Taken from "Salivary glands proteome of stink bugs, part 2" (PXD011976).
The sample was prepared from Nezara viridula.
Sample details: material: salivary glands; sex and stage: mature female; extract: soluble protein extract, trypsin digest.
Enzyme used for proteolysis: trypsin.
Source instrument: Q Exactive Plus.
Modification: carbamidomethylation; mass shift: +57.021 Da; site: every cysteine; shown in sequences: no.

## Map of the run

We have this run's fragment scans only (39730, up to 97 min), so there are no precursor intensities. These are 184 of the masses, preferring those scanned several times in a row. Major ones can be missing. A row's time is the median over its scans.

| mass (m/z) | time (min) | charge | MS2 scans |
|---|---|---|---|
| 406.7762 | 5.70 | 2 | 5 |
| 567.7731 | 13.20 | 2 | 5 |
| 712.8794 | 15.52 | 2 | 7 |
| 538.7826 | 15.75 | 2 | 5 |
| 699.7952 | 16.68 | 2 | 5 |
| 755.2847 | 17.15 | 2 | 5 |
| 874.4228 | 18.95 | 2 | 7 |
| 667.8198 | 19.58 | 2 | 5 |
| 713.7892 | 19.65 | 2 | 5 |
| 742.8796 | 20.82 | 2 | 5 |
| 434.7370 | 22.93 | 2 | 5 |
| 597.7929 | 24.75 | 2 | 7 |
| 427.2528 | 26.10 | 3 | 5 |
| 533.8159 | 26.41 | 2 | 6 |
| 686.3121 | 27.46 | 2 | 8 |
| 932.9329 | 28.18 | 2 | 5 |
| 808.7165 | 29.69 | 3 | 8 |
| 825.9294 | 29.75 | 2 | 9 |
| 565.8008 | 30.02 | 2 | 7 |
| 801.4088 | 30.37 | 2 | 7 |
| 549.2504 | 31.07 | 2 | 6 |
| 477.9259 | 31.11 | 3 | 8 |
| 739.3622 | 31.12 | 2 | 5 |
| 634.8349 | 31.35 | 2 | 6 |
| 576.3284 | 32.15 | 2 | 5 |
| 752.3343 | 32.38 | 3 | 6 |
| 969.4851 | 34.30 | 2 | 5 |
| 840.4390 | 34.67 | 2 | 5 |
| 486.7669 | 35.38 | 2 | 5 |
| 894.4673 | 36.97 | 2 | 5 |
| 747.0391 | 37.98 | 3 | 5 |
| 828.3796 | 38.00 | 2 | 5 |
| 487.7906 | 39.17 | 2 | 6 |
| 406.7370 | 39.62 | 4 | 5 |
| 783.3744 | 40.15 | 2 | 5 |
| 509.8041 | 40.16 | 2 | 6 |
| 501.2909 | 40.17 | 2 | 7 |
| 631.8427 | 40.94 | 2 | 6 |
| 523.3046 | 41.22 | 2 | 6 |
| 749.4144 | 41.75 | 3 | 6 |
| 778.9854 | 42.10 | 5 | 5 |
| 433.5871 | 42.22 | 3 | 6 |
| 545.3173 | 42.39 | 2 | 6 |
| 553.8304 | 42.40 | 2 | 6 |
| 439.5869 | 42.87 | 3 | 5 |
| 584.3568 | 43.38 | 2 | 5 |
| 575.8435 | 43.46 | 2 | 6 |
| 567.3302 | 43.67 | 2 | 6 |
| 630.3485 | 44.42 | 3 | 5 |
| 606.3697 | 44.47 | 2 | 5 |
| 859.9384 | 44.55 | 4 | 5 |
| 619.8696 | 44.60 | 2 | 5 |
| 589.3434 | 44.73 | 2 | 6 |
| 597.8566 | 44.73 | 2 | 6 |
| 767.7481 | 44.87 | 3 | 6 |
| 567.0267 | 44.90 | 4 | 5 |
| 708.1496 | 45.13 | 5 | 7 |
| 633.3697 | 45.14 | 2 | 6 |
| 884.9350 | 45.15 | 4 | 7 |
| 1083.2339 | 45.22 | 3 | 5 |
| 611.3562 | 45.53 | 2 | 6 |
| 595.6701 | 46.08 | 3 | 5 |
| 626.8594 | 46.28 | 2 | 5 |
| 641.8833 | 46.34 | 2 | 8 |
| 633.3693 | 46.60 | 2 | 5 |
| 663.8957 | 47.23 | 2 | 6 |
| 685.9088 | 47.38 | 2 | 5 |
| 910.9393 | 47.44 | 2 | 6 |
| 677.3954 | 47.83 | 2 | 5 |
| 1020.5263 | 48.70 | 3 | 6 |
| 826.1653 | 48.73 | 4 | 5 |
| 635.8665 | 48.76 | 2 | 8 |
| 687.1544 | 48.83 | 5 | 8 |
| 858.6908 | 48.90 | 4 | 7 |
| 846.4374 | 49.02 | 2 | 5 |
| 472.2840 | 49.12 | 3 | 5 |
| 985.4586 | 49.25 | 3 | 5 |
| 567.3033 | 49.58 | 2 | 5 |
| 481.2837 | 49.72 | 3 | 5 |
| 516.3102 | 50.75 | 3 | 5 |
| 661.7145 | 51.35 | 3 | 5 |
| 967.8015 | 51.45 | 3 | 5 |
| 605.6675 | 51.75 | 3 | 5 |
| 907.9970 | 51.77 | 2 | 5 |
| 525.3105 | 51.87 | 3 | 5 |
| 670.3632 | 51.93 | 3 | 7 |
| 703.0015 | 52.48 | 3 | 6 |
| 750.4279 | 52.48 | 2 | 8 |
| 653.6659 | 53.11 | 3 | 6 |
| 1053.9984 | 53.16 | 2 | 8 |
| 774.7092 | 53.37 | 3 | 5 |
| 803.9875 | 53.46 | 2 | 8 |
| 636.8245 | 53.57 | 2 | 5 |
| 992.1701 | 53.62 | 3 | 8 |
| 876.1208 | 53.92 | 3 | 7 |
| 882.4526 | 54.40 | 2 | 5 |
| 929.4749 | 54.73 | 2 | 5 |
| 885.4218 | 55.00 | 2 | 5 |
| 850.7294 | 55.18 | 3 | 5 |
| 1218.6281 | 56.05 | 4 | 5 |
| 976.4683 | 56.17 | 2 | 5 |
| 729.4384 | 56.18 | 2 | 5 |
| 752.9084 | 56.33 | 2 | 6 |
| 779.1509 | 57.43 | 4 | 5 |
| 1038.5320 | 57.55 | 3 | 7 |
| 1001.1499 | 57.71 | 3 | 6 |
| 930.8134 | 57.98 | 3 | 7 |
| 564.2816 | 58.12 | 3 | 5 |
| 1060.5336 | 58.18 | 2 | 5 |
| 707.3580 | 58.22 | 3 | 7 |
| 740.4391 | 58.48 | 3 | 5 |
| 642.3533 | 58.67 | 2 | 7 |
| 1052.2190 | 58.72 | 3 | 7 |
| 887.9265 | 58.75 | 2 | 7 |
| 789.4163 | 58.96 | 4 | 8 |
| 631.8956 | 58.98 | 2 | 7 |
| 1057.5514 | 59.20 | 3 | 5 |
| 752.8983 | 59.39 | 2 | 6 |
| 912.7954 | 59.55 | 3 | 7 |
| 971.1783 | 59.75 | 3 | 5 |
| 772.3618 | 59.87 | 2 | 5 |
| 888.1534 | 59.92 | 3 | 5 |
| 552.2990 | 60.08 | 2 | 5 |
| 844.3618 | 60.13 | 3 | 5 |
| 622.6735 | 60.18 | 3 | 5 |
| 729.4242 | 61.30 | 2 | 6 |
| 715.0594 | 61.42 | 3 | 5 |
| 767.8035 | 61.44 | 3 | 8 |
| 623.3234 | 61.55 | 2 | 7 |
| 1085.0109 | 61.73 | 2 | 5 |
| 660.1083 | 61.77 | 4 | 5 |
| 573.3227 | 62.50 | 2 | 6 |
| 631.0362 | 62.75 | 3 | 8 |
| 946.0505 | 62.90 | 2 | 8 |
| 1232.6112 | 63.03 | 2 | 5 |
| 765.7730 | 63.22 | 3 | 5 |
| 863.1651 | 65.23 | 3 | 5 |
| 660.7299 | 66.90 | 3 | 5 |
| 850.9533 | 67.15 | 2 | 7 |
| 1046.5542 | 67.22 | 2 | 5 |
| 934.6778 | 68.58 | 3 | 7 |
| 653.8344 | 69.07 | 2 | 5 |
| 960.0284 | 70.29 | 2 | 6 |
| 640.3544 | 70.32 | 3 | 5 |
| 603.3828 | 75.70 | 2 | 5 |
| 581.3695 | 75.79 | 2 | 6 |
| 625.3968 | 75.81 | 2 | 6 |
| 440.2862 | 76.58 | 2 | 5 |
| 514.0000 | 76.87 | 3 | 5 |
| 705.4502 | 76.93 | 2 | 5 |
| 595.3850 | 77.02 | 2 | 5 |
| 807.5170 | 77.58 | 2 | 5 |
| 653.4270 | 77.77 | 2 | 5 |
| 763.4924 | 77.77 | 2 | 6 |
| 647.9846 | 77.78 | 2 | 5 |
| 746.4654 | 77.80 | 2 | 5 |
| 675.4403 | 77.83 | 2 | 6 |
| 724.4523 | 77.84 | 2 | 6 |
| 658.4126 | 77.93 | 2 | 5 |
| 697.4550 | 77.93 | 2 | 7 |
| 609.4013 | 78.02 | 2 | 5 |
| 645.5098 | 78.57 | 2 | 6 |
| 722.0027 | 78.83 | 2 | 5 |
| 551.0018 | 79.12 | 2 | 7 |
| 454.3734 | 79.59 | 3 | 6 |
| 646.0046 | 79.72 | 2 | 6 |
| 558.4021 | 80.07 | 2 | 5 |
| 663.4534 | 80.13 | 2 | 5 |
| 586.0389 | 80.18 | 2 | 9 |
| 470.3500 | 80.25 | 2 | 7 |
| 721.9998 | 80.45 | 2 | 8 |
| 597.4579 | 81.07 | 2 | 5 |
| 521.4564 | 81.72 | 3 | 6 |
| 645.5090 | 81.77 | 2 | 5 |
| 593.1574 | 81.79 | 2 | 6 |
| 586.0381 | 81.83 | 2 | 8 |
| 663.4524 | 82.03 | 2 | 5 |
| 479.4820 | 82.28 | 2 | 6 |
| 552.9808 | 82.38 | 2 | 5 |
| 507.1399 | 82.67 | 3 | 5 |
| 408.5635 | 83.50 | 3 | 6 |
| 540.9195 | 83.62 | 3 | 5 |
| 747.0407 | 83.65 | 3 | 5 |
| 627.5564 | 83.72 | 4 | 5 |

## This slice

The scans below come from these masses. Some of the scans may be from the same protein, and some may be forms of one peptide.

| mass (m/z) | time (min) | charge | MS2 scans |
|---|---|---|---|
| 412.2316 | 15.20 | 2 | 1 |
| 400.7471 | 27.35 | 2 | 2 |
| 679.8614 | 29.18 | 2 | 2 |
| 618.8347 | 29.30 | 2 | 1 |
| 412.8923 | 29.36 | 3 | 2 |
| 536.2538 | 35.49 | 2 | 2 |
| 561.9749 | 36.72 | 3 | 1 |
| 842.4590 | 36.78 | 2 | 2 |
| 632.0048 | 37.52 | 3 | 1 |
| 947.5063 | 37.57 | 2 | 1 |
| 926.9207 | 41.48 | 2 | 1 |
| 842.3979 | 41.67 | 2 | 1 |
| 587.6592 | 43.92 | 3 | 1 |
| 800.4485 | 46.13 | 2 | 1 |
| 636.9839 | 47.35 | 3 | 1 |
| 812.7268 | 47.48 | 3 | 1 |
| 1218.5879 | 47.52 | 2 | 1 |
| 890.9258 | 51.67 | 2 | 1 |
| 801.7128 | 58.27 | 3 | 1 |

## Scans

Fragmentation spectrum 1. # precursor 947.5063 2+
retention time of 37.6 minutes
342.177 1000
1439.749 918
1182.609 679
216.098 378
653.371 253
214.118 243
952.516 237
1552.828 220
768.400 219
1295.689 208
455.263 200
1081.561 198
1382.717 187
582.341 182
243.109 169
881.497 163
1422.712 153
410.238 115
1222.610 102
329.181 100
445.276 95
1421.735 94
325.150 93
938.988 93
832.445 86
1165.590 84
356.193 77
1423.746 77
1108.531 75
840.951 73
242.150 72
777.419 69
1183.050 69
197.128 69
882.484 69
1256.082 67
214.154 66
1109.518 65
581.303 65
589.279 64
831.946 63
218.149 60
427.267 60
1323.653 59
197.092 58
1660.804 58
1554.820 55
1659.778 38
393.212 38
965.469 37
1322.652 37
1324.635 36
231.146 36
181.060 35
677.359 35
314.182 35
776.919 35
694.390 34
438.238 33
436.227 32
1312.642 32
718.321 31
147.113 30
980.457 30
Candidates:
1) VNQIGSITEAIDAHNLAK (confidence 0.99)
Protein: Enolase (NEZAVI_LOCUS12831, A0A9P0HMG5)
Interpreted peaks:
ion	m/z
y1 +K	147.113
y2 +A	218.149
y4 +NL	445.276
y5 +H	582.341
y6 +A	653.371
y7 +D	768.400
y9 +AI	952.516
y10 +E	1081.561
y11 +T	1182.609
y12 +I	1295.689
y13 +S	1382.717
y14 +G	1439.749
y15 +I	1552.828
y15++	776.919
y16++ +Q	840.951
b2 +VN	214.118
b3 +Q	342.177
b4 +I	455.263
y4-H2O	427.267
y11-NH3	1165.590
y14-H2O	1421.735
y14-NH3	1422.712
y16-H2O++	831.946
b2-NH3	197.092
b3-NH3	325.150
b4-NH3	438.238
b6-H2O	581.303
b7-H2O	694.390
a3	314.182
prec-NH3++	938.988
int(QI-CO)	214.154
int(QI)	242.150
int(NQ)	243.109
int(NQI)	356.193
int(AHNL)	436.227
y16-H2O++ 13C	832.445

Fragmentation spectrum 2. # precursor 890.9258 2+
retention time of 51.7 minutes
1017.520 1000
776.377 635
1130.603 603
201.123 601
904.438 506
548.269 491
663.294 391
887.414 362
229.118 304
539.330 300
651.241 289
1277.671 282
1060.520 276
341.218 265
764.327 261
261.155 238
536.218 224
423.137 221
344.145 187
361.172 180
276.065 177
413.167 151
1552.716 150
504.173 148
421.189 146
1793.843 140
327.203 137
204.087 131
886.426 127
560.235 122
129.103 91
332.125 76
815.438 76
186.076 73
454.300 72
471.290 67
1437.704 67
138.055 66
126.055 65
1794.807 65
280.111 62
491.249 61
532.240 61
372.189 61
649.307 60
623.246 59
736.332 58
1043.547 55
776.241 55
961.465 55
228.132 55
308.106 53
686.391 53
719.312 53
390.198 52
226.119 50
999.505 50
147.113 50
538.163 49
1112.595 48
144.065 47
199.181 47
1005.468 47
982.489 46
Candidates:
1) DIDCFLLQLDGTENK (confidence 0.99)
Protein: Enolase (NEZAVI_LOCUS12831, A0A9P0HMG5)
Interpreted peaks:
ion	m/z
y1 +K	147.113
y2 +N	261.155
y3 +E	390.198
y4 +T	491.249
y5 +G	548.269
y6 +D	663.294
y7 +L	776.377
y8 +Q	904.438
y9 +L	1017.520
y10 +L	1130.603
y11 +F	1277.671
y12 +C	1437.704
y13 +D	1552.716
b2 +DI	229.118
b3 +D	344.145
b4 +C	504.173
b5 +F	651.241
b6 +L	764.327
b8 +LQ	1005.468
y1-H2O	129.103
y3-H2O	372.189
y8-H2O	886.426
y8-NH3	887.414
y9-H2O	999.505
y10-H2O	1112.595
a2	201.123
a5	623.246
a6	736.332
int(DC)	276.065
int(CF-CO)	280.111
int(CF)	308.106
int(CFL)	421.189
int(IDCF)	536.218

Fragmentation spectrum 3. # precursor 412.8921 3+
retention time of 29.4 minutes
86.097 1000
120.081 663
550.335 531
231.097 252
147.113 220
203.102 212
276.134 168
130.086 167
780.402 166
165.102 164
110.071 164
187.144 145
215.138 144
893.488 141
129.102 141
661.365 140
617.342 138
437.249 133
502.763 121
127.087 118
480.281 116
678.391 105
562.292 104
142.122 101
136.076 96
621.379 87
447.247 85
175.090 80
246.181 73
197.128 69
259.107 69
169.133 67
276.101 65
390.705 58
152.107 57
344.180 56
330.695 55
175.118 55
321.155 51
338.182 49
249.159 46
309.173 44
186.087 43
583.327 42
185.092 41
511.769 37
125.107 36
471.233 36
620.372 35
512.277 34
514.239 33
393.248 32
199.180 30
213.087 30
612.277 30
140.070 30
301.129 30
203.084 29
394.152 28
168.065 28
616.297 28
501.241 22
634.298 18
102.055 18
Candidates:
1) LTELYHSFVK (confidence 0.99)
Protein: Enolase (NEZAVI_LOCUS12831, A0A9P0HMG5)
Interpreted peaks:
ion	m/z
y1 +K	147.113
y2 +V	246.181
y3 +F	393.248
y3++	197.128
y4 +S	480.281
y5 +H	617.342
y5++	309.173
y6 +Y	780.402
y6++	390.705
y7 +L	893.488
y7++	447.247
y8++ +E	511.769
y9++ +T	562.292
b2 +LT	215.138
b3 +E	344.180
y1-H2O	129.102
y1-NH3	130.086
y8-H2O++	502.763
a2	187.144
int(TE-CO)	203.102
int(TE-H2O)	213.087
int(TE)	231.097
int(YH)	301.129
int(HSFV)	471.233
int(LYHS)	501.241
Imm-L/I	86.097
Imm-E	102.055
Imm-H	110.071
Imm-F	120.081
Imm-Y	136.076

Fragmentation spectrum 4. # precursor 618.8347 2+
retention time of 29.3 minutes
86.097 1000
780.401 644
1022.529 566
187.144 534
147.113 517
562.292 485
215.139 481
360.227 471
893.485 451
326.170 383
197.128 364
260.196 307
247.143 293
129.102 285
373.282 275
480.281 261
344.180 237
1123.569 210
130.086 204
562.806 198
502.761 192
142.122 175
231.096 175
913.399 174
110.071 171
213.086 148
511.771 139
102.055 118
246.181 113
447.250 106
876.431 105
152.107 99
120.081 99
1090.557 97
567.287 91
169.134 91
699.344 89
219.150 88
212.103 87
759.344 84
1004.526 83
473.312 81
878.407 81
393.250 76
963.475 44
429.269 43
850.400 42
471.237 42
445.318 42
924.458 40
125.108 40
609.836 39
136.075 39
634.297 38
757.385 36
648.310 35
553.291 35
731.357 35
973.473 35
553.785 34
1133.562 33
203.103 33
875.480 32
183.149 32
The same neutral mass as scan 3, in a different charge state and at about the same time. Recurring here: scan 3's y2, y3, y4, y6, y7, y7++, y8++ and y9++.
Candidates:
1) LTELYHSFVK (confidence 0.99)
Protein: Enolase (NEZAVI_LOCUS12831, A0A9P0HMG5)
Interpreted peaks:
ion	m/z
y1 +K	147.113
y2 +V	246.181
y3 +F	393.250
y4 +S	480.281
y6 +YH	780.401
y7 +L	893.485
y7++	447.250
y8 +E	1022.529
y8++	511.771
y9 +T	1123.569
y9++	562.292
b2 +LT	215.139
b3 +E	344.180
b6 +LYH	757.385
b9 +SFV	1090.557
y1-H2O	129.102
y1-NH3	130.086
y7-H2O	875.480
y8-H2O	1004.526
y8-H2O++	502.761
y9-H2O++	553.291
y9-NH3++	553.785
b2-H2O	197.128
b3-H2O	326.170
b8-H2O	973.473
a2	187.144
prec-H2O++	609.836
int(TE-CO)	203.103
int(TE-H2O)	213.086
int(FV-CO)	219.150
int(TE)	231.096
int(FV)	247.143
int(HSFV)	471.237
Imm-L/I	86.097
Imm-E	102.055
Imm-H	110.071
Imm-F	120.081
Imm-Y	136.075

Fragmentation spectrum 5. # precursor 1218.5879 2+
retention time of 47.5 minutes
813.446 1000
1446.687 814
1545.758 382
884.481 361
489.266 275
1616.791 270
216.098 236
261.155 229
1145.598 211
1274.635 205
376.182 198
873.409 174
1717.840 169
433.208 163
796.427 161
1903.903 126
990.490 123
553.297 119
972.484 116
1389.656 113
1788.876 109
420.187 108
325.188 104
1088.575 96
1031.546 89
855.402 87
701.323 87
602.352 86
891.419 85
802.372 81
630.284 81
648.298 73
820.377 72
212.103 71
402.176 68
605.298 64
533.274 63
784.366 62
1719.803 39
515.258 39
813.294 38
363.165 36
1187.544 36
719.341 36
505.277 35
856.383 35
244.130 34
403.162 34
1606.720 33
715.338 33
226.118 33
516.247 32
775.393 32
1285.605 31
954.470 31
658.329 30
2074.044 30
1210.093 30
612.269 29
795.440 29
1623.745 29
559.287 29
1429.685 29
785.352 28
Candidates:
1) SQFGLDATAVGDEGGFAPNILDNK (confidence 0.99)
Protein: Enolase (NEZAVI_LOCUS12831, A0A9P0HMG5)
Interpreted peaks:
ion	m/z
y2 +NK	261.155
y3 +D	376.182
y4 +L	489.266
y5 +I	602.352
y7 +PN	813.446
y8 +A	884.481
y9 +F	1031.546
y10 +G	1088.575
y11 +G	1145.598
y12 +E	1274.635
y13 +D	1389.656
y14 +G	1446.687
y15 +V	1545.758
y16 +A	1616.791
y17 +T	1717.840
y18 +A	1788.876
y19 +D	1903.903
b2 +SQ	216.098
b3 +F	363.165
b4 +G	420.187
b5 +L	533.274
b6 +D	648.298
b7 +A	719.341
b8 +T	820.377
b9 +A	891.419
b10 +V	990.490
b17	1623.745
y2-NH3	244.130
y7-H2O	795.440
y7-NH3	796.427
y14-NH3++	715.338
b4-H2O	402.176
b4-NH3	403.162
b5-H2O	515.258
b5-NH3	516.247
b6-H2O	630.284
b7-H2O	701.323
b8-H2O	802.372
b9-H2O	873.409
b10-H2O	972.484
b17-NH3	1606.720
a5	505.277
int(PN)	212.103
int(PNI)	325.188
int(FGLD)	433.208
int(PNILD)	553.297

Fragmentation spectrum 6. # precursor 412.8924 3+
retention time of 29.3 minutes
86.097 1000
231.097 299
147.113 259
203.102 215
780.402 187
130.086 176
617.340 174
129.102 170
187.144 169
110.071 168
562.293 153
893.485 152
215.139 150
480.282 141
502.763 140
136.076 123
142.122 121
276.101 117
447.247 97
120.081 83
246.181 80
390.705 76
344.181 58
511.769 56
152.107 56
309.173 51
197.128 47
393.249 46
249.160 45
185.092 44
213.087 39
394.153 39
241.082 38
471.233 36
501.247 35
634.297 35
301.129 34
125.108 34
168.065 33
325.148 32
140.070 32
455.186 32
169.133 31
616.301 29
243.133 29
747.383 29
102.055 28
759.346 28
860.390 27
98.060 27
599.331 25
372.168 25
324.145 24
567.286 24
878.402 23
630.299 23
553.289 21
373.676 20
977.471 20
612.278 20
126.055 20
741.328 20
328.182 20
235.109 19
The same neutral mass as scan 4, at another charge and at about the same time. The peaks in common include scan 4's y2, y3, y4, y6, y7, y7++, y8++ and y9++.
Candidates:
1) LTELYHSFVK (confidence 0.99)
Protein: Enolase (NEZAVI_LOCUS12831, A0A9P0HMG5)
Interpreted peaks:
ion	m/z
y1 +K	147.113
y2 +V	246.181
y3 +F	393.249
y3++	197.128
y4 +S	480.282
y5 +H	617.340
y5++	309.173
y6 +Y	780.402
y6++	390.705
y7 +L	893.485
y7++	447.247
y8++ +E	511.769
y9++ +T	562.293
b2 +LT	215.139
b3 +E	344.181
y1-H2O	129.102
y1-NH3	130.086
y5-H2O	599.331
y8-H2O++	502.763
y9-H2O++	553.289
a2	187.144
int(TE-CO)	203.102
int(TE-H2O)	213.087
int(TE)	231.097
int(SF)	235.109
int(EL)	243.133
int(YH)	301.129
int(HSF)	372.168
int(HSFV)	471.233
int(LYHS)	501.247
Imm-L/I	86.097
Imm-E	102.055
Imm-H	110.071
Imm-F	120.081
Imm-Y	136.076

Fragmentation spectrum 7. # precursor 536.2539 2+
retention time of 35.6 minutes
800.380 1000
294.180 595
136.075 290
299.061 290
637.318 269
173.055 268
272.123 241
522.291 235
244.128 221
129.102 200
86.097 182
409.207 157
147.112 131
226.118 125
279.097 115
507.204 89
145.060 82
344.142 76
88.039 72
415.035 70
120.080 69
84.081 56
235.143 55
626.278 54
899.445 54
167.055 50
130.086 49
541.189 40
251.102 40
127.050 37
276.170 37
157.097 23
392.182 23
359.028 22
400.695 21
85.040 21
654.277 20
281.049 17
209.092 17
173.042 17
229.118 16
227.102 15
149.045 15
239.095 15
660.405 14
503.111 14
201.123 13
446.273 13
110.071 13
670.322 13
Candidates:
1) DGVYDLDFK (confidence 0.99)
Protein: Enolase (NEZAVI_LOCUS12831, A0A9P0HMG5)
Interpreted peaks:
ion	m/z
y1 +K	147.112
y2 +F	294.180
y3 +D	409.207
y4 +L	522.291
y5 +D	637.318
y6 +Y	800.380
y6++	400.695
y7 +V	899.445
b2 +DG	173.055
b3 +V	272.123
y1-H2O	129.102
y1-NH3	130.086
y2-H2O	276.170
y3-NH3	392.182
a1	88.039
a2	145.060
a3	244.128
int(GV)	157.097
int(DL-CO)	201.123
int(DL)	229.118
int(YD-CO)	251.102
int(YD)	279.097
int(DLD)	344.142
int(YDLD)	507.204
Imm-K-NH3	84.081
Imm-L/I	86.097
Imm-F	120.080
Imm-Y	136.075

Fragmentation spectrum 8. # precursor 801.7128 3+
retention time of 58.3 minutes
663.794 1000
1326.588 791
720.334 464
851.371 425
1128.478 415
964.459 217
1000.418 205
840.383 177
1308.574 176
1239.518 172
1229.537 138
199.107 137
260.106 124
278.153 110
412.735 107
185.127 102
Candidates:
1) LAMQEFMILPTGACNFTEAMK (confidence 0.99)
Protein: Enolase (NEZAVI_LOCUS12831, A0A9P0HMG5)
Interpreted peaks:
ion	m/z
y2 +MK	278.153
y7	840.383
y8 +C	1000.418
y10 +GA	1128.478
y11 +T	1229.537
y12 +P	1326.588
y12++	663.794
b2 +LA	185.127
b6	720.334
b7 +M	851.371
b8 +I	964.459
y12-H2O	1308.574
int(PT)	199.107
int(MQ)	260.106

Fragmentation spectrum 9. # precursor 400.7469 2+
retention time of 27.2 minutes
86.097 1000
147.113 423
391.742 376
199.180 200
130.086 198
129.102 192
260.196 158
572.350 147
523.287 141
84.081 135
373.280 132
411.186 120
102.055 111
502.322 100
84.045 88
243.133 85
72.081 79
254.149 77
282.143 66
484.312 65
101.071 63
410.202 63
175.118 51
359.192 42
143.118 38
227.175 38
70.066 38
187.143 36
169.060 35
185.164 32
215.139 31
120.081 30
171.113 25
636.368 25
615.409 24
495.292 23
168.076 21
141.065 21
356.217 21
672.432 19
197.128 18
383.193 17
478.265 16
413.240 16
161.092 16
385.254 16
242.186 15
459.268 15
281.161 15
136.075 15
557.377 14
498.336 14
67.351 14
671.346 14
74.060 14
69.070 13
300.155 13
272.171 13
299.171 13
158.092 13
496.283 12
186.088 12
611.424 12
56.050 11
Candidates:
1) QGLELIK (confidence 0.99)
Protein: Enolase (NEZAVI_LOCUS12831, A0A9P0HMG5)
Interpreted peaks:
ion	m/z
y1 +K	147.113
y2 +I	260.196
y3 +L	373.280
y4 +E	502.322
y5 +L	615.409
y6 +G	672.432
b2 +QG	186.088
b3 +L	299.171
y1-H2O	129.102
y1-NH3	130.086
y2-H2O	242.186
y4-H2O	484.312
b2-H2O	168.076
b2-NH3	169.060
b3-H2O	281.161
b3-NH3	282.143
b4-H2O	410.202
b4-NH3	411.186
b5-H2O	523.287
b6-H2O	636.368
a1	101.071
a2	158.092
prec-H2O++	391.742
int(GL-CO)	143.118
int(GL)	171.113
int(LI-CO)	199.180
int(LE-CO)	215.139
int(LI)	227.175
int(LE)	243.133
int(GLE)	300.155
int(LEL)	356.217
int(GLEL)	413.240
Imm-E-H2O	84.045
Imm-K-NH3	84.081
Imm-L/I	86.097
Imm-E	102.055

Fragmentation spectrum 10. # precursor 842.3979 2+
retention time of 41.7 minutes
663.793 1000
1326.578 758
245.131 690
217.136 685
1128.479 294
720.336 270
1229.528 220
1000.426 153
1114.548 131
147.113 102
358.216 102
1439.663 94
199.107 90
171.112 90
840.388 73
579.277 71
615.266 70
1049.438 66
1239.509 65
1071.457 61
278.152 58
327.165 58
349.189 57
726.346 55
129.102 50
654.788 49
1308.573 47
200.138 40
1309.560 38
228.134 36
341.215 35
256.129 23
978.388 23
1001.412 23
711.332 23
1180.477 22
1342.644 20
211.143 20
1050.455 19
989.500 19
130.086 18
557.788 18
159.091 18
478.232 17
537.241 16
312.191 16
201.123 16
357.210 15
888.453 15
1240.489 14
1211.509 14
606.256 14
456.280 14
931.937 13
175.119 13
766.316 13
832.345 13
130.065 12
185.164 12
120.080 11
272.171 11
Relative to scan 8, the neutral mass is about 719.34 Da lighter. Shared peaks include that scan's y2, y7, y8, y10, y11, y12 and y12++. Shifted by that mass: that scan's b8 to 245.131 (b2 here).
Candidates:
1) MILPTGACNFTEAMK (confidence 0.99)
Protein: Enolase (NEZAVI_LOCUS12831, A0A9P0HMG5)
Interpreted peaks:
ion	m/z
y1 +K	147.113
y2 +M	278.152
y3 +A	349.189
y4 +E	478.232
y5 +T	579.277
y6 +F	726.346
y7 +N	840.388
y8 +C	1000.426
y9 +A	1071.457
y10 +G	1128.479
y11 +T	1229.528
y11++	615.266
y12 +P	1326.578
y12++	663.793
y13 +L	1439.663
y13++	720.336
b2 +MI	245.131
b3 +L	358.216
y1-H2O	129.102
y1-NH3	130.086
y11-H2O	1211.509
y11-H2O++	606.256
y12-H2O	1308.573
y12-NH3	1309.560
y12-H2O++	654.788
y13-H2O++	711.332
a2	217.136
int(PT-CO)	171.112
int(PT)	199.107
int(LP)	211.143
int(PTG)	256.129
int(LPT)	312.191
int(PTGA)	327.165
Imm-F	120.080

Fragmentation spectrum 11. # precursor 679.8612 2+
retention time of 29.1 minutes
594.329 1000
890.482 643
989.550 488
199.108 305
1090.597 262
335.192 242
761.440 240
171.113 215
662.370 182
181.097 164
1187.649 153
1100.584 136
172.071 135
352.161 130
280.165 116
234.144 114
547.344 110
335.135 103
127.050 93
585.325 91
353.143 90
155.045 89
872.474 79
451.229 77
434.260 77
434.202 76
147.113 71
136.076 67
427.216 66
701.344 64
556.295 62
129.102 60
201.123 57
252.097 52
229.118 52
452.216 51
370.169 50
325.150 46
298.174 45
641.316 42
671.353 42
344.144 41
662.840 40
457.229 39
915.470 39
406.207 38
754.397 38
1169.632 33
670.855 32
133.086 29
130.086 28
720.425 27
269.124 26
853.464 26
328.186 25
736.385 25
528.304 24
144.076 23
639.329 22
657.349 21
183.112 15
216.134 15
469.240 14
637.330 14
Candidates:
1) GNPTVEVDLVTSK (confidence 0.99)
Protein: Enolase (NEZAVI_LOCUS12831, A0A9P0HMG5)
Interpreted peaks:
ion	m/z
y1 +K	147.113
y2 +S	234.144
y3 +T	335.192
y4 +V	434.260
y5 +L	547.344
y6 +D	662.370
y7 +V	761.440
y8 +E	890.482
y9 +V	989.550
y10 +T	1090.597
y11 +P	1187.649
y11++	594.329
b2 +GN	172.071
b3 +P	269.124
b4 +T	370.169
b5 +V	469.240
y1-H2O	129.102
y1-NH3	130.086
y2-H2O	216.134
y8-H2O	872.474
y11-H2O	1169.632
y11-H2O++	585.325
b2-NH3	155.045
b3-NH3	252.097
b4-H2O	352.161
b4-NH3	353.143
b5-H2O	451.229
b5-NH3	452.216
a2	144.076
prec-H2O++	670.855
prec-NH3++	671.353
int(PT-CO)	171.113
int(PT-H2O)	181.097
int(TV-H2O)	183.112
int(PT)	199.108
int(TV)	201.123
int(VE)	229.118
int(PTV-H2O)	280.165
int(PTV)	298.174
int(VEV)	328.186
int(EVD)	344.144
int(PTVE)	427.216
int(EVDL)	457.229
int(PTVEVD)	641.316

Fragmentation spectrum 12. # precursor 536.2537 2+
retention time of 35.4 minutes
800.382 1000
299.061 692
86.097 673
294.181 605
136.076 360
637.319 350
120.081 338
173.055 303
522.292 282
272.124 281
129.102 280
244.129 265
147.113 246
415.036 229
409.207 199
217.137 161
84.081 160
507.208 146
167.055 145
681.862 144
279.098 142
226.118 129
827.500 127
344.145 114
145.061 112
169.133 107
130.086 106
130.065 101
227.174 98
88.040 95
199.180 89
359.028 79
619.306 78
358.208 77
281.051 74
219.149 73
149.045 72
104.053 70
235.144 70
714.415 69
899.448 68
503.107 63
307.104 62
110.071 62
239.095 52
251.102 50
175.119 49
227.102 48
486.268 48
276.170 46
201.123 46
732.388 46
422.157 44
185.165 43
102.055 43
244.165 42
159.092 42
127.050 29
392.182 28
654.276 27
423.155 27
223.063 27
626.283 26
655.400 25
Same precursor as scan 7 and at about the same time. Shared peaks include that scan's b3, y1, y2, y3, y4, y5, y6 and y7.
Candidates:
1) DGVYDLDFK (confidence 0.99)
Protein: Enolase (NEZAVI_LOCUS12831, A0A9P0HMG5)
Interpreted peaks:
ion	m/z
y1 +K	147.113
y2 +F	294.181
y3 +D	409.207
y4 +L	522.292
y5 +D	637.319
y6 +Y	800.382
y7 +V	899.448
b2 +DG	173.055
b3 +V	272.124
y1-H2O	129.102
y1-NH3	130.086
y2-H2O	276.170
y3-NH3	392.182
y5-H2O	619.306
a1	88.040
a2	145.061
a3	244.129
int(YD-CO)	251.102
int(YD)	279.098
int(DLD)	344.145
int(YDLD)	507.208
Imm-K-NH3	84.081
Imm-L/I	86.097
Imm-F	120.081
Imm-Y	136.076

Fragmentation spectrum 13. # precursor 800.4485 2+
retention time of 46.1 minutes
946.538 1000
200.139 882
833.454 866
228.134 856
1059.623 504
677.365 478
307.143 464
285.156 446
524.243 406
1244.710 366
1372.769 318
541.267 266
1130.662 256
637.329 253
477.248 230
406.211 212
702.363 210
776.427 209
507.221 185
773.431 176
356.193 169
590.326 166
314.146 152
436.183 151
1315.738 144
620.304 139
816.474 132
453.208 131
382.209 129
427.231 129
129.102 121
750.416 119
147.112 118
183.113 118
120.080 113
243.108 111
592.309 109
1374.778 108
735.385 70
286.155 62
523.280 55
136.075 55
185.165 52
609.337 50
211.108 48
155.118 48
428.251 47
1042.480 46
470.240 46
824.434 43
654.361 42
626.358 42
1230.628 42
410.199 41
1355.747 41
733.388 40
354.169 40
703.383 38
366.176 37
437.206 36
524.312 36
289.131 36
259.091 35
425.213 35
Candidates:
1) NLGANAILGVSLAVCK (confidence 0.99)
Protein: Enolase (NEZAVI_LOCUS12831, A0A9P0HMG5)
Interpreted peaks:
ion	m/z
y1 +K	147.112
y2 +C	307.143
y3 +V	406.211
y4 +A	477.248
y5 +L	590.326
y6 +S	677.365
y7 +V	776.427
y8 +G	833.454
y9 +L	946.538
y10 +I	1059.623
y11 +A	1130.662
y12 +N	1244.710
y13 +A	1315.738
y14 +G	1372.769
b2 +NL	228.134
b3 +G	285.156
b4 +A	356.193
b5 +N	470.240
b6 +A	541.267
b7 +I	654.361
y1-H2O	129.102
y2-H2O	289.131
y14-NH3	1355.747
b2-NH3	211.108
b5-NH3	453.208
b6-NH3	524.243
b7-NH3	637.329
b8-NH3	750.416
a2	200.139
a7	626.358
int(GAN)	243.108
int(GANA)	314.146

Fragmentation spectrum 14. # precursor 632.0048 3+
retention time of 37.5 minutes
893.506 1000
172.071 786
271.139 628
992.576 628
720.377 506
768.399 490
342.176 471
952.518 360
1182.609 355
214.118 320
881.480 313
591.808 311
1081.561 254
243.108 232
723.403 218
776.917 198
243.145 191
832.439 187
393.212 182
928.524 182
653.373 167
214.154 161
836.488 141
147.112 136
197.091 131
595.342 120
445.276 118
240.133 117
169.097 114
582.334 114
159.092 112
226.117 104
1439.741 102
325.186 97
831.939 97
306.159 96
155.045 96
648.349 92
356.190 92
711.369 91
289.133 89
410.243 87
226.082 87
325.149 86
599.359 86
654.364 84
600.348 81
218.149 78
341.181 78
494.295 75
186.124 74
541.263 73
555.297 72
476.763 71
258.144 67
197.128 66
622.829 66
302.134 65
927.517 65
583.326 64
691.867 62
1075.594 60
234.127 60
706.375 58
Same neutral mass as scan 1, in a different charge state and at about the same time. The peaks in common include that scan's y5, y6, y7, y9, y10, y11, y14 and y15++.
Candidates:
1) VNQIGSITEAIDAHNLAK (confidence 0.99)
Protein: Enolase (NEZAVI_LOCUS12831, A0A9P0HMG5)
Interpreted peaks:
ion	m/z
y1 +K	147.112
y2 +A	218.149
y4 +NL	445.276
y5 +H	582.334
y6 +A	653.373
y7 +D	768.399
y8 +I	881.480
y9 +A	952.518
y9++	476.763
y10 +E	1081.561
y11 +T	1182.609
y11++	591.808
y12++ +I	648.349
y13++ +S	691.867
y14 +G	1439.741
y14++	720.377
y15++ +I	776.917
b2 +VN	214.118
b3 +Q	342.176
y14-H2O++	711.369
y16-H2O++	831.939
y16-NH3++	832.439
b2-NH3	197.091
b3-NH3	325.149
a2	186.124
int(IGS-H2O)	240.133
int(NQ)	243.108
int(IGS)	258.144
int(TEA)	302.134
int(NQI)	356.190
Another precursor seems to contribute: GNVVGIQTSFLK, 2+, precursor 631.86. Ions: b2 172.071, b3 271.139, y4 494.295, y5 595.342, y6 723.403, y7 836.488, y8 893.506, y9 992.576

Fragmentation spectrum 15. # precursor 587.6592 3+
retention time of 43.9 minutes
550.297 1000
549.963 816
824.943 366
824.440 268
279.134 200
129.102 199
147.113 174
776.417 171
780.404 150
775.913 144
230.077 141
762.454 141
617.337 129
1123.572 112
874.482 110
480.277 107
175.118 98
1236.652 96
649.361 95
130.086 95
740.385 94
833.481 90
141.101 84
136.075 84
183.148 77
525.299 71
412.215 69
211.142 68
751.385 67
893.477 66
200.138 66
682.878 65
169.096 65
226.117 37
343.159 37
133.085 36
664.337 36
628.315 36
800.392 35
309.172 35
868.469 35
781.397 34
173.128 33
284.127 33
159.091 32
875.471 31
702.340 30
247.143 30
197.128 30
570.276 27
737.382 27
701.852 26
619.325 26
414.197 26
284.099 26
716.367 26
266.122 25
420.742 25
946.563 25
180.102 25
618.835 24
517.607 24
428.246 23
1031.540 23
Compared with scan 6, the neutral mass is about 524.30 Da heavier. Recurring here: that scan's y1, y3++, y4, y5, y5++, y6 and y7. Moved by the same mass, divided by the ion's charge: scan 6's b3 to 868.469 (b8 here), y9++ to 824.440 (y14++ here).
Candidates:
1) IPADKLTELYHSFVK (confidence 0.99)
Protein: Enolase (NEZAVI_LOCUS12831, A0A9P0HMG5)
Interpreted peaks:
ion	m/z
y1 +K	147.113
y3++ +FV	197.128
y4 +S	480.277
y5 +H	617.337
y5++	309.172
y6 +Y	780.404
y7 +L	893.477
y9 +TE	1123.572
y10 +L	1236.652
y10++	618.835
y11++ +K	682.878
y12++ +D	740.385
y13++ +A	775.913
y13+++	517.607
y14++ +P	824.440
y14+++	549.963
b2 +IP	211.142
b5 +ADK	525.299
b8 +LTE	868.469
y1-H2O	129.102
y1-NH3	130.086
y7-H2O	875.471
a2	183.148
int(PADK)	412.215
int(ADKL)	428.246
Imm-Y	136.075
y14+++ 13C	550.297
y13++ 13C	776.417
y14++ 13C	824.943

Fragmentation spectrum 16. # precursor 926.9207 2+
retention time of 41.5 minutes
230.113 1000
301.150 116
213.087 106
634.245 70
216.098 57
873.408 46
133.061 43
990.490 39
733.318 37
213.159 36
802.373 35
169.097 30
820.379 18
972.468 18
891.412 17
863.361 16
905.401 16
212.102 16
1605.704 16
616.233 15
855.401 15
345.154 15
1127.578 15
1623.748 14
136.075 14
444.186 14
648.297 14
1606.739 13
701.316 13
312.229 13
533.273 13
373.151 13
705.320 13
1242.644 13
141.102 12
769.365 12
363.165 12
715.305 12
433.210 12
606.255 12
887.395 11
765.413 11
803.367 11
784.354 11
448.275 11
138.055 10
Compared with scan 5, the neutral mass is about 583.33 Da lighter. Recurring here: scan 5's b2, b3, b5, b6, b8, b9, b10 and b17. Moved by the same mass: that scan's y7 to 230.113 (y2 here), y8 to 301.150 (y3 here), y14 to 863.361 (y9 here).
Candidates:
1) SQFGLDATAVGDEGGFAPN (confidence 0.99)
Protein: Enolase (NEZAVI_LOCUS12831, A0A9P0HMG5)
Interpreted peaks:
ion	m/z
y1 +N	133.061
y2 +P	230.113
y3 +A	301.150
y9	863.361
b2 +SQ	216.098
b3 +F	363.165
b5 +GL	533.273
b6 +D	648.297
b8 +AT	820.379
b9 +A	891.412
b10 +V	990.490
b17	1623.748
y2-H2O	212.102
y2-NH3	213.087
b3-H2O	345.154
b7-H2O	701.316
b8-H2O	802.373
b8-NH3	803.367
b9-H2O	873.408
b10-H2O	972.468
b17-H2O	1605.704
int(AP-CO)	141.102
int(AP)	169.097
int(FGLD)	433.210

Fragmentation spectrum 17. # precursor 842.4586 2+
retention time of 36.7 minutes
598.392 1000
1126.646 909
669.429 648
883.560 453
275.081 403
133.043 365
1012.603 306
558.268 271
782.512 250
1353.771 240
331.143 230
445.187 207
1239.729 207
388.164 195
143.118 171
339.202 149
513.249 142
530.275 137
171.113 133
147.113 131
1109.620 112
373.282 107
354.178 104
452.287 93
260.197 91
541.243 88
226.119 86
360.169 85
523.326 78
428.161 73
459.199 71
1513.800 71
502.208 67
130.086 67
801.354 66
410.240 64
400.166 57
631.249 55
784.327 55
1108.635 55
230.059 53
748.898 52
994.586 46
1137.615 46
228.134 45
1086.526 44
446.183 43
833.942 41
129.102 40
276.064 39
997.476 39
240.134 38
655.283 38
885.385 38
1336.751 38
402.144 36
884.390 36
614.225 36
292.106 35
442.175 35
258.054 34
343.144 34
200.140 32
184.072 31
Candidates:
1) AVCNINETIAPQLIK (confidence 0.99)
Protein: Enolase (NEZAVI_LOCUS12831, A0A9P0HMG5)
Interpreted peaks:
ion	m/z
y1 +K	147.113
y2 +I	260.197
y3 +L	373.282
y5 +PQ	598.392
y6 +A	669.429
y7 +I	782.512
y8 +T	883.560
y9 +E	1012.603
y10 +N	1126.646
y11 +I	1239.729
y12 +N	1353.771
y13 +C	1513.800
b2 +AV	171.113
b3 +C	331.143
b4 +N	445.187
b5 +I	558.268
b7 +NE	801.354
b10 +TIA	1086.526
y1-H2O	129.102
y1-NH3	130.086
y9-H2O	994.586
y10-H2O	1108.635
y10-NH3	1109.620
y12-NH3	1336.751
y13-NH3++	748.898
b4-NH3	428.161
b5-NH3	541.243
b6-NH3	655.283
b7-NH3	784.327
b8-H2O	884.390
b9-H2O	997.476
a2	143.118
a5	530.275
prec-NH3++	833.942
int(NI-CO)	200.140
int(PQ)	226.119
int(NI)	228.134
int(CN)	275.081
int(PQL)	339.202
int(CNI)	388.164
int(IAPQ)	410.240
int(PQLI)	452.287
int(CNIN)	502.208
Imm-C(cam)	133.043
b8-H2O 13C	885.385

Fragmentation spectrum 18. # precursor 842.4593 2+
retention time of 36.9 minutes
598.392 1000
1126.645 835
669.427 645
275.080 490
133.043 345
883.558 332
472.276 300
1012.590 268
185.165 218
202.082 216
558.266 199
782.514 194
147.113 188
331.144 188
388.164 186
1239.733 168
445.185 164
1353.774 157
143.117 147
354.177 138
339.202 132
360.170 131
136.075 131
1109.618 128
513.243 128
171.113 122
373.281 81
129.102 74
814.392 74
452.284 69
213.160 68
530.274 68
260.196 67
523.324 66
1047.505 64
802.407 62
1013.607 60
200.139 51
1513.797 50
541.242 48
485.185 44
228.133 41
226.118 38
The same precursor as scan 17 and at about the same time. Shared peaks include that scan's y6, y7, y8, y9, y10, y11, y12 and y13.
Candidates:
1) AVCNINETIAPQLIK (confidence 0.99)
Protein: Enolase (NEZAVI_LOCUS12831, A0A9P0HMG5)
Interpreted peaks:
ion	m/z
y1 +K	147.113
y2 +I	260.196
y3 +L	373.281
y5 +PQ	598.392
y6 +A	669.427
y7 +I	782.514
y8 +T	883.558
y9 +E	1012.590
y10 +N	1126.645
y11 +I	1239.733
y12 +N	1353.774
y13 +C	1513.797
b2 +AV	171.113
b3 +C	331.144
b4 +N	445.185
b5 +I	558.266
y1-H2O	129.102
y10-NH3	1109.618
b5-NH3	541.242
a2	143.117
a5	530.274
int(NI-CO)	200.139
int(PQ)	226.118
int(NI)	228.133
int(CN)	275.080
int(PQL)	339.202
int(CNI)	388.164
int(PQLI)	452.284
Imm-C(cam)	133.043

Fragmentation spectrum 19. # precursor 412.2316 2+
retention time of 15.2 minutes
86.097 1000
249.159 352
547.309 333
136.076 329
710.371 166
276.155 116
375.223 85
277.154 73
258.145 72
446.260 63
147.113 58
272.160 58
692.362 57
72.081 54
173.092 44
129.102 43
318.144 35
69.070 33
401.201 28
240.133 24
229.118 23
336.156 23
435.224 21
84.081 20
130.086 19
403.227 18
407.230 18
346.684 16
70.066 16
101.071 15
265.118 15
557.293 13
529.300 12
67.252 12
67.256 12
Candidates:
1) IYTAVEK (confidence 0.99)
Protein: Enolase (NEZAVI_LOCUS12831, A0A9P0HMG5)
Interpreted peaks:
ion	m/z
y1 +K	147.113
y2 +E	276.155
y3 +V	375.223
y4 +A	446.260
y5 +T	547.309
y6 +Y	710.371
b2 +IY	277.154
y1-H2O	129.102
y1-NH3	130.086
y2-H2O	258.145
y5-H2O	529.300
y6-H2O	692.362
y6-H2O++	346.684
a2	249.159
prec-H2O++	403.227
int(TA)	173.092
int(VE)	229.118
int(YT)	265.118
int(TAV)	272.160
int(YTA-H2O)	318.144
int(YTA)	336.156
int(TAVE)	401.201
int(YTAV)	435.224
Imm-V	72.081
Imm-K-NH3	84.081
Imm-L/I	86.097
Imm-Y	136.076

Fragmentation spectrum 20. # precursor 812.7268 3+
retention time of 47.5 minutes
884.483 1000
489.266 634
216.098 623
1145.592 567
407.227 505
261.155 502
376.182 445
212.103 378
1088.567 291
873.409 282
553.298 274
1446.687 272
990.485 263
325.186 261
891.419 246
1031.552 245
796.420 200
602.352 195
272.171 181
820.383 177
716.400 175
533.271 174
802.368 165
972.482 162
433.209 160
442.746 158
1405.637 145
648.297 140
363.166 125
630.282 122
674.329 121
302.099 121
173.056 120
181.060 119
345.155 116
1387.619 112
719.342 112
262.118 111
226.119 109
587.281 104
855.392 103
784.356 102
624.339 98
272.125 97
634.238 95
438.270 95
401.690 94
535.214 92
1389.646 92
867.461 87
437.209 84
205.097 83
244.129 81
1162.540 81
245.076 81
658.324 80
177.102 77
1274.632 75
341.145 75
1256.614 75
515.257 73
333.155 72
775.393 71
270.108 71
Same neutral mass as scan 5, at another charge and at about the same time. The peaks in common include scan 5's y4, y5, y8, y9, y10, y11, y12 and y14.
Candidates:
1) SQFGLDATAVGDEGGFAPNILDNK (confidence 0.99)
Protein: Enolase (NEZAVI_LOCUS12831, A0A9P0HMG5)
Interpreted peaks:
ion	m/z
y2 +NK	261.155
y3 +D	376.182
y4 +L	489.266
y5 +I	602.352
y6 +N	716.400
y7++ +P	407.227
y8 +A	884.483
y8++	442.746
y9 +F	1031.552
y10 +G	1088.567
y11 +G	1145.592
y12 +E	1274.632
y14 +GD	1446.687
b2 +SQ	216.098
b3 +F	363.166
b5 +GL	533.271
b6 +D	648.297
b7 +A	719.342
b8 +T	820.383
b9 +A	891.419
b10 +V	990.485
b12 +GD	1162.540
y2-NH3	244.129
y7-NH3	796.420
y8-NH3	867.461
y12-H2O	1256.614
b3-H2O	345.155
b5-H2O	515.257
b6-H2O	630.282
b8-H2O	802.368
b9-H2O	873.409
b10-H2O	972.482
b15-H2O	1387.619
int(GD)	173.056
int(FG-CO)	177.102
int(FG)	205.097
int(PN)	212.103
int(DE)	245.076
int(GGF)	262.118
int(VGD)	272.125
int(GDE)	302.099
int(PNI)	325.186
int(QFG)	333.155
int(FGLD)	433.209
int(PNIL)	438.270
int(PNILD)	553.298

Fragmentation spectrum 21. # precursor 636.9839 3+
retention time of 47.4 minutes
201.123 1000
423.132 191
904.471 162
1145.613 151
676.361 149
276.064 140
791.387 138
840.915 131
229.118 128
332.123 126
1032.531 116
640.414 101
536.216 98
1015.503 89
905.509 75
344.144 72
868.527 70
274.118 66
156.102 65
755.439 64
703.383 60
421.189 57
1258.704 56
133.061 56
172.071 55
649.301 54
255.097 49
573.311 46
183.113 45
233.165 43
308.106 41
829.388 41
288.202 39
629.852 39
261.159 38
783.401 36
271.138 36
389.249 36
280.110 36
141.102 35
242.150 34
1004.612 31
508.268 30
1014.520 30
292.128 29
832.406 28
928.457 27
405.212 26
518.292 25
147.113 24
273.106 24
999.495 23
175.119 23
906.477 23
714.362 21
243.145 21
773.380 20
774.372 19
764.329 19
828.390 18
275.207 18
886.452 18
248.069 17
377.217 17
Against scan 2, this peptide measures about 128.09 Da heavier. The peaks in common include that scan's b2, b3, b6 and y1. Moved by the same mass: that scan's y2 to 389.249 (y3 here), y3 to 518.292 (y4 here), y5 to 676.361 (y6 here), y6 to 791.387 (y7 here), y7 to 904.471 (y8 here).
Candidates:
1) DIDCFLLQLDGTENKK (confidence 0.99)
Protein: Enolase (NEZAVI_LOCUS12831, A0A9P0HMG5)
Interpreted peaks:
ion	m/z
y1 +K	147.113
y2 +K	275.207
y3 +N	389.249
y4 +E	518.292
y6 +GT	676.361
y7 +D	791.387
y8 +L	904.471
y9 +Q	1032.531
y10 +L	1145.613
y10++	573.311
y11 +L	1258.704
y11++	629.852
y12++ +F	703.383
y13++ +C	783.401
y14++ +D	840.915
b2 +DI	229.118
b3 +D	344.144
b6 +CFL	764.329
y7-H2O	773.380
y8-H2O	886.452
y9-H2O	1014.520
y9-NH3	1015.503
y14-NH3++	832.406
a2	201.123
int(FL-CO)	233.165
int(LQ)	242.150
int(NK)	243.145
int(DC-CO)	248.069
int(FL)	261.159
int(DC)	276.064
int(CF-CO)	280.110
int(CF)	308.106
int(CFL)	421.189
int(DCF)	423.132
int(IDCF)	536.216
Another precursor seems to contribute: GSFIIDPVGIVR, 2+, precursor 636.87. Ions: y1 175.119, b3 292.128, b4 405.212, y6 640.414, y7 755.439, y8 868.527

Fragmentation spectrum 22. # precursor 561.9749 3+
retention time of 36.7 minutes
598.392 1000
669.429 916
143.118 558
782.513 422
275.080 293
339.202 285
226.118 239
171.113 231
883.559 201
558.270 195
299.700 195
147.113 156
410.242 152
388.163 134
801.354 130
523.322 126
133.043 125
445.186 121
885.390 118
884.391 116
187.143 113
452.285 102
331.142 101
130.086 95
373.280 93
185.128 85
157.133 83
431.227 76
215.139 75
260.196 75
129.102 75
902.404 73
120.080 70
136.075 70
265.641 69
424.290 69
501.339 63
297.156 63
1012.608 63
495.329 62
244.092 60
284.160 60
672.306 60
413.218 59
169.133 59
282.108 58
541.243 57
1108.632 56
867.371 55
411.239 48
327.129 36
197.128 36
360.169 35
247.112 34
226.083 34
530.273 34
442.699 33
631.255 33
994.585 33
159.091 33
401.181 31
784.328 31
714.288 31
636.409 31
The same neutral mass as scan 17, in a different charge state and at about the same time. Shared peaks include scan 17's y1, y2, y3, y5, y6, y7, y8 and y9.
Candidates:
1) AVCNINETIAPQLIK (confidence 0.99)
Protein: Enolase (NEZAVI_LOCUS12831, A0A9P0HMG5)
Interpreted peaks:
ion	m/z
y1 +K	147.113
y2 +I	260.196
y3 +L	373.280
y3++	187.143
y4 +Q	501.339
y5 +P	598.392
y5++	299.700
y6 +A	669.429
y7 +I	782.513
y8 +T	883.559
y9 +E	1012.608
b2 +AV	171.113
b3 +C	331.142
b4 +N	445.186
b5 +I	558.270
b6 +N	672.306
b7 +E	801.354
b8 +T	902.404
y1-H2O	129.102
y1-NH3	130.086
y9-H2O	994.585
y10-H2O	1108.632
b5-NH3	541.243
b7-NH3	784.328
b8-H2O	884.391
a2	143.118
a5	530.273
int(IA-CO)	157.133
int(IA)	185.128
int(TI-H2O)	197.128
int(TI)	215.139
int(NE-H2O)	226.083
int(PQ)	226.118
int(NE)	244.092
int(CN)	275.080
int(APQ)	297.156
int(PQL)	339.202
int(CNI)	388.163
int(IAPQ)	410.242
int(PQLI)	452.285
Imm-C(cam)	133.043
b8-H2O 13C	885.390

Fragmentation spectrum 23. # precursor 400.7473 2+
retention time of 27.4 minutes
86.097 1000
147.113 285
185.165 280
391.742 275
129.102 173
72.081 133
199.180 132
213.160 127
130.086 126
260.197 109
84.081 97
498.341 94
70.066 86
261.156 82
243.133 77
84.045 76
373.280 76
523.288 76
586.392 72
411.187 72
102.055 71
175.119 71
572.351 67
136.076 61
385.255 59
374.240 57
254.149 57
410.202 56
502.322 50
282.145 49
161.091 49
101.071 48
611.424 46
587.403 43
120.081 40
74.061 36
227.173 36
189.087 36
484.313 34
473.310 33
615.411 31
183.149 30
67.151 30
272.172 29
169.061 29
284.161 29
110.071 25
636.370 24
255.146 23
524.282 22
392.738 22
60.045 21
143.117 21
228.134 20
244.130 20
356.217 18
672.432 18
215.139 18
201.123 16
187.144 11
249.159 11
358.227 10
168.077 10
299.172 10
Same precursor as scan 9 and at about the same time. Shared peaks include scan 9's b3, y1, y2, y3, y4, y5 and y6.
Candidates:
1) QGLELIK (confidence 0.99)
Protein: Enolase (NEZAVI_LOCUS12831, A0A9P0HMG5)
Interpreted peaks:
ion	m/z
y1 +K	147.113
y2 +I	260.197
y3 +L	373.280
y4 +E	502.322
y5 +L	615.411
y6 +G	672.432
b3 +QGL	299.172
y1-H2O	129.102
y1-NH3	130.086
y4-H2O	484.313
b2-H2O	168.077
b2-NH3	169.061
b3-NH3	282.145
b4-H2O	410.202
b4-NH3	411.187
b5-H2O	523.288
b6-H2O	636.370
a1	101.071
prec-H2O++	391.742
int(LI-CO)	199.180
int(LE-CO)	215.139
int(LI)	227.173
int(LE)	243.133
int(LEL)	356.217
Imm-E-H2O	84.045
Imm-K-NH3	84.081
Imm-L/I	86.097
Imm-E	102.055

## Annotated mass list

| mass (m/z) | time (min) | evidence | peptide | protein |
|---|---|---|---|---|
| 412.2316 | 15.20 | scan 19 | IYTAVEK | Enolase (A0A9P0HMG5) |
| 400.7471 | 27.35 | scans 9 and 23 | QGLELIK | Enolase (A0A9P0HMG5) |
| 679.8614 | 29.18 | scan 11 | GNPTVEVDLVTSK | Enolase (A0A9P0HMG5) |
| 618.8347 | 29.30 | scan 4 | LTELYHSFVK | Enolase (A0A9P0HMG5) |
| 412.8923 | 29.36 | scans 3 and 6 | LTELYHSFVK | Enolase (A0A9P0HMG5) |
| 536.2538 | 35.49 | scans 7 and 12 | DGVYDLDFK | Enolase (A0A9P0HMG5) |
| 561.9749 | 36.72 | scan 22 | AVCNINETIAPQLIK | Enolase (A0A9P0HMG5) |
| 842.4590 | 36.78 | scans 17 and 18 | AVCNINETIAPQLIK | Enolase (A0A9P0HMG5) |
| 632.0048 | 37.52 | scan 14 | VNQIGSITEAIDAHNLAK | Enolase (A0A9P0HMG5) |
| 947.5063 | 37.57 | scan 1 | VNQIGSITEAIDAHNLAK | Enolase (A0A9P0HMG5) |
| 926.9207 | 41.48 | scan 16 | SQFGLDATAVGDEGGFAPN | Enolase (A0A9P0HMG5) |
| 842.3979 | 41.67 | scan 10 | MILPTGACNFTEAMK | Enolase (A0A9P0HMG5) |
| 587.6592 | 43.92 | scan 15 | IPADKLTELYHSFVK | Enolase (A0A9P0HMG5) |
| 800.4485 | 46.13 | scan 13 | NLGANAILGVSLAVCK | Enolase (A0A9P0HMG5) |
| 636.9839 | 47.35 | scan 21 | DIDCFLLQLDGTENKK | Enolase (A0A9P0HMG5) |
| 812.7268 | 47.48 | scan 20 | SQFGLDATAVGDEGGFAPNILDNK | Enolase (A0A9P0HMG5) |
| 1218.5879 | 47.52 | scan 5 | SQFGLDATAVGDEGGFAPNILDNK | Enolase (A0A9P0HMG5) |
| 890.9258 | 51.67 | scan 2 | DIDCFLLQLDGTENK | Enolase (A0A9P0HMG5) |
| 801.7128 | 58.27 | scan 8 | LAMQEFMILPTGACNFTEAMK | Enolase (A0A9P0HMG5) |

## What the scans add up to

- Scans 1, 2, 3, 4, 5, 6, 7, 8, 9, 10, 11, 12, 13, 14, 15, 16, 17, 18, 19, 20, 21, 22 and 23: 15 peptides of Enolase (NEZAVI_LOCUS12831, A0A9P0HMG5). These scans cover residues 33-45, 82-96, 106-137, 180-200, 215-245, 271-279, 289-303, 346-352 and 362-379 of its 452 residues.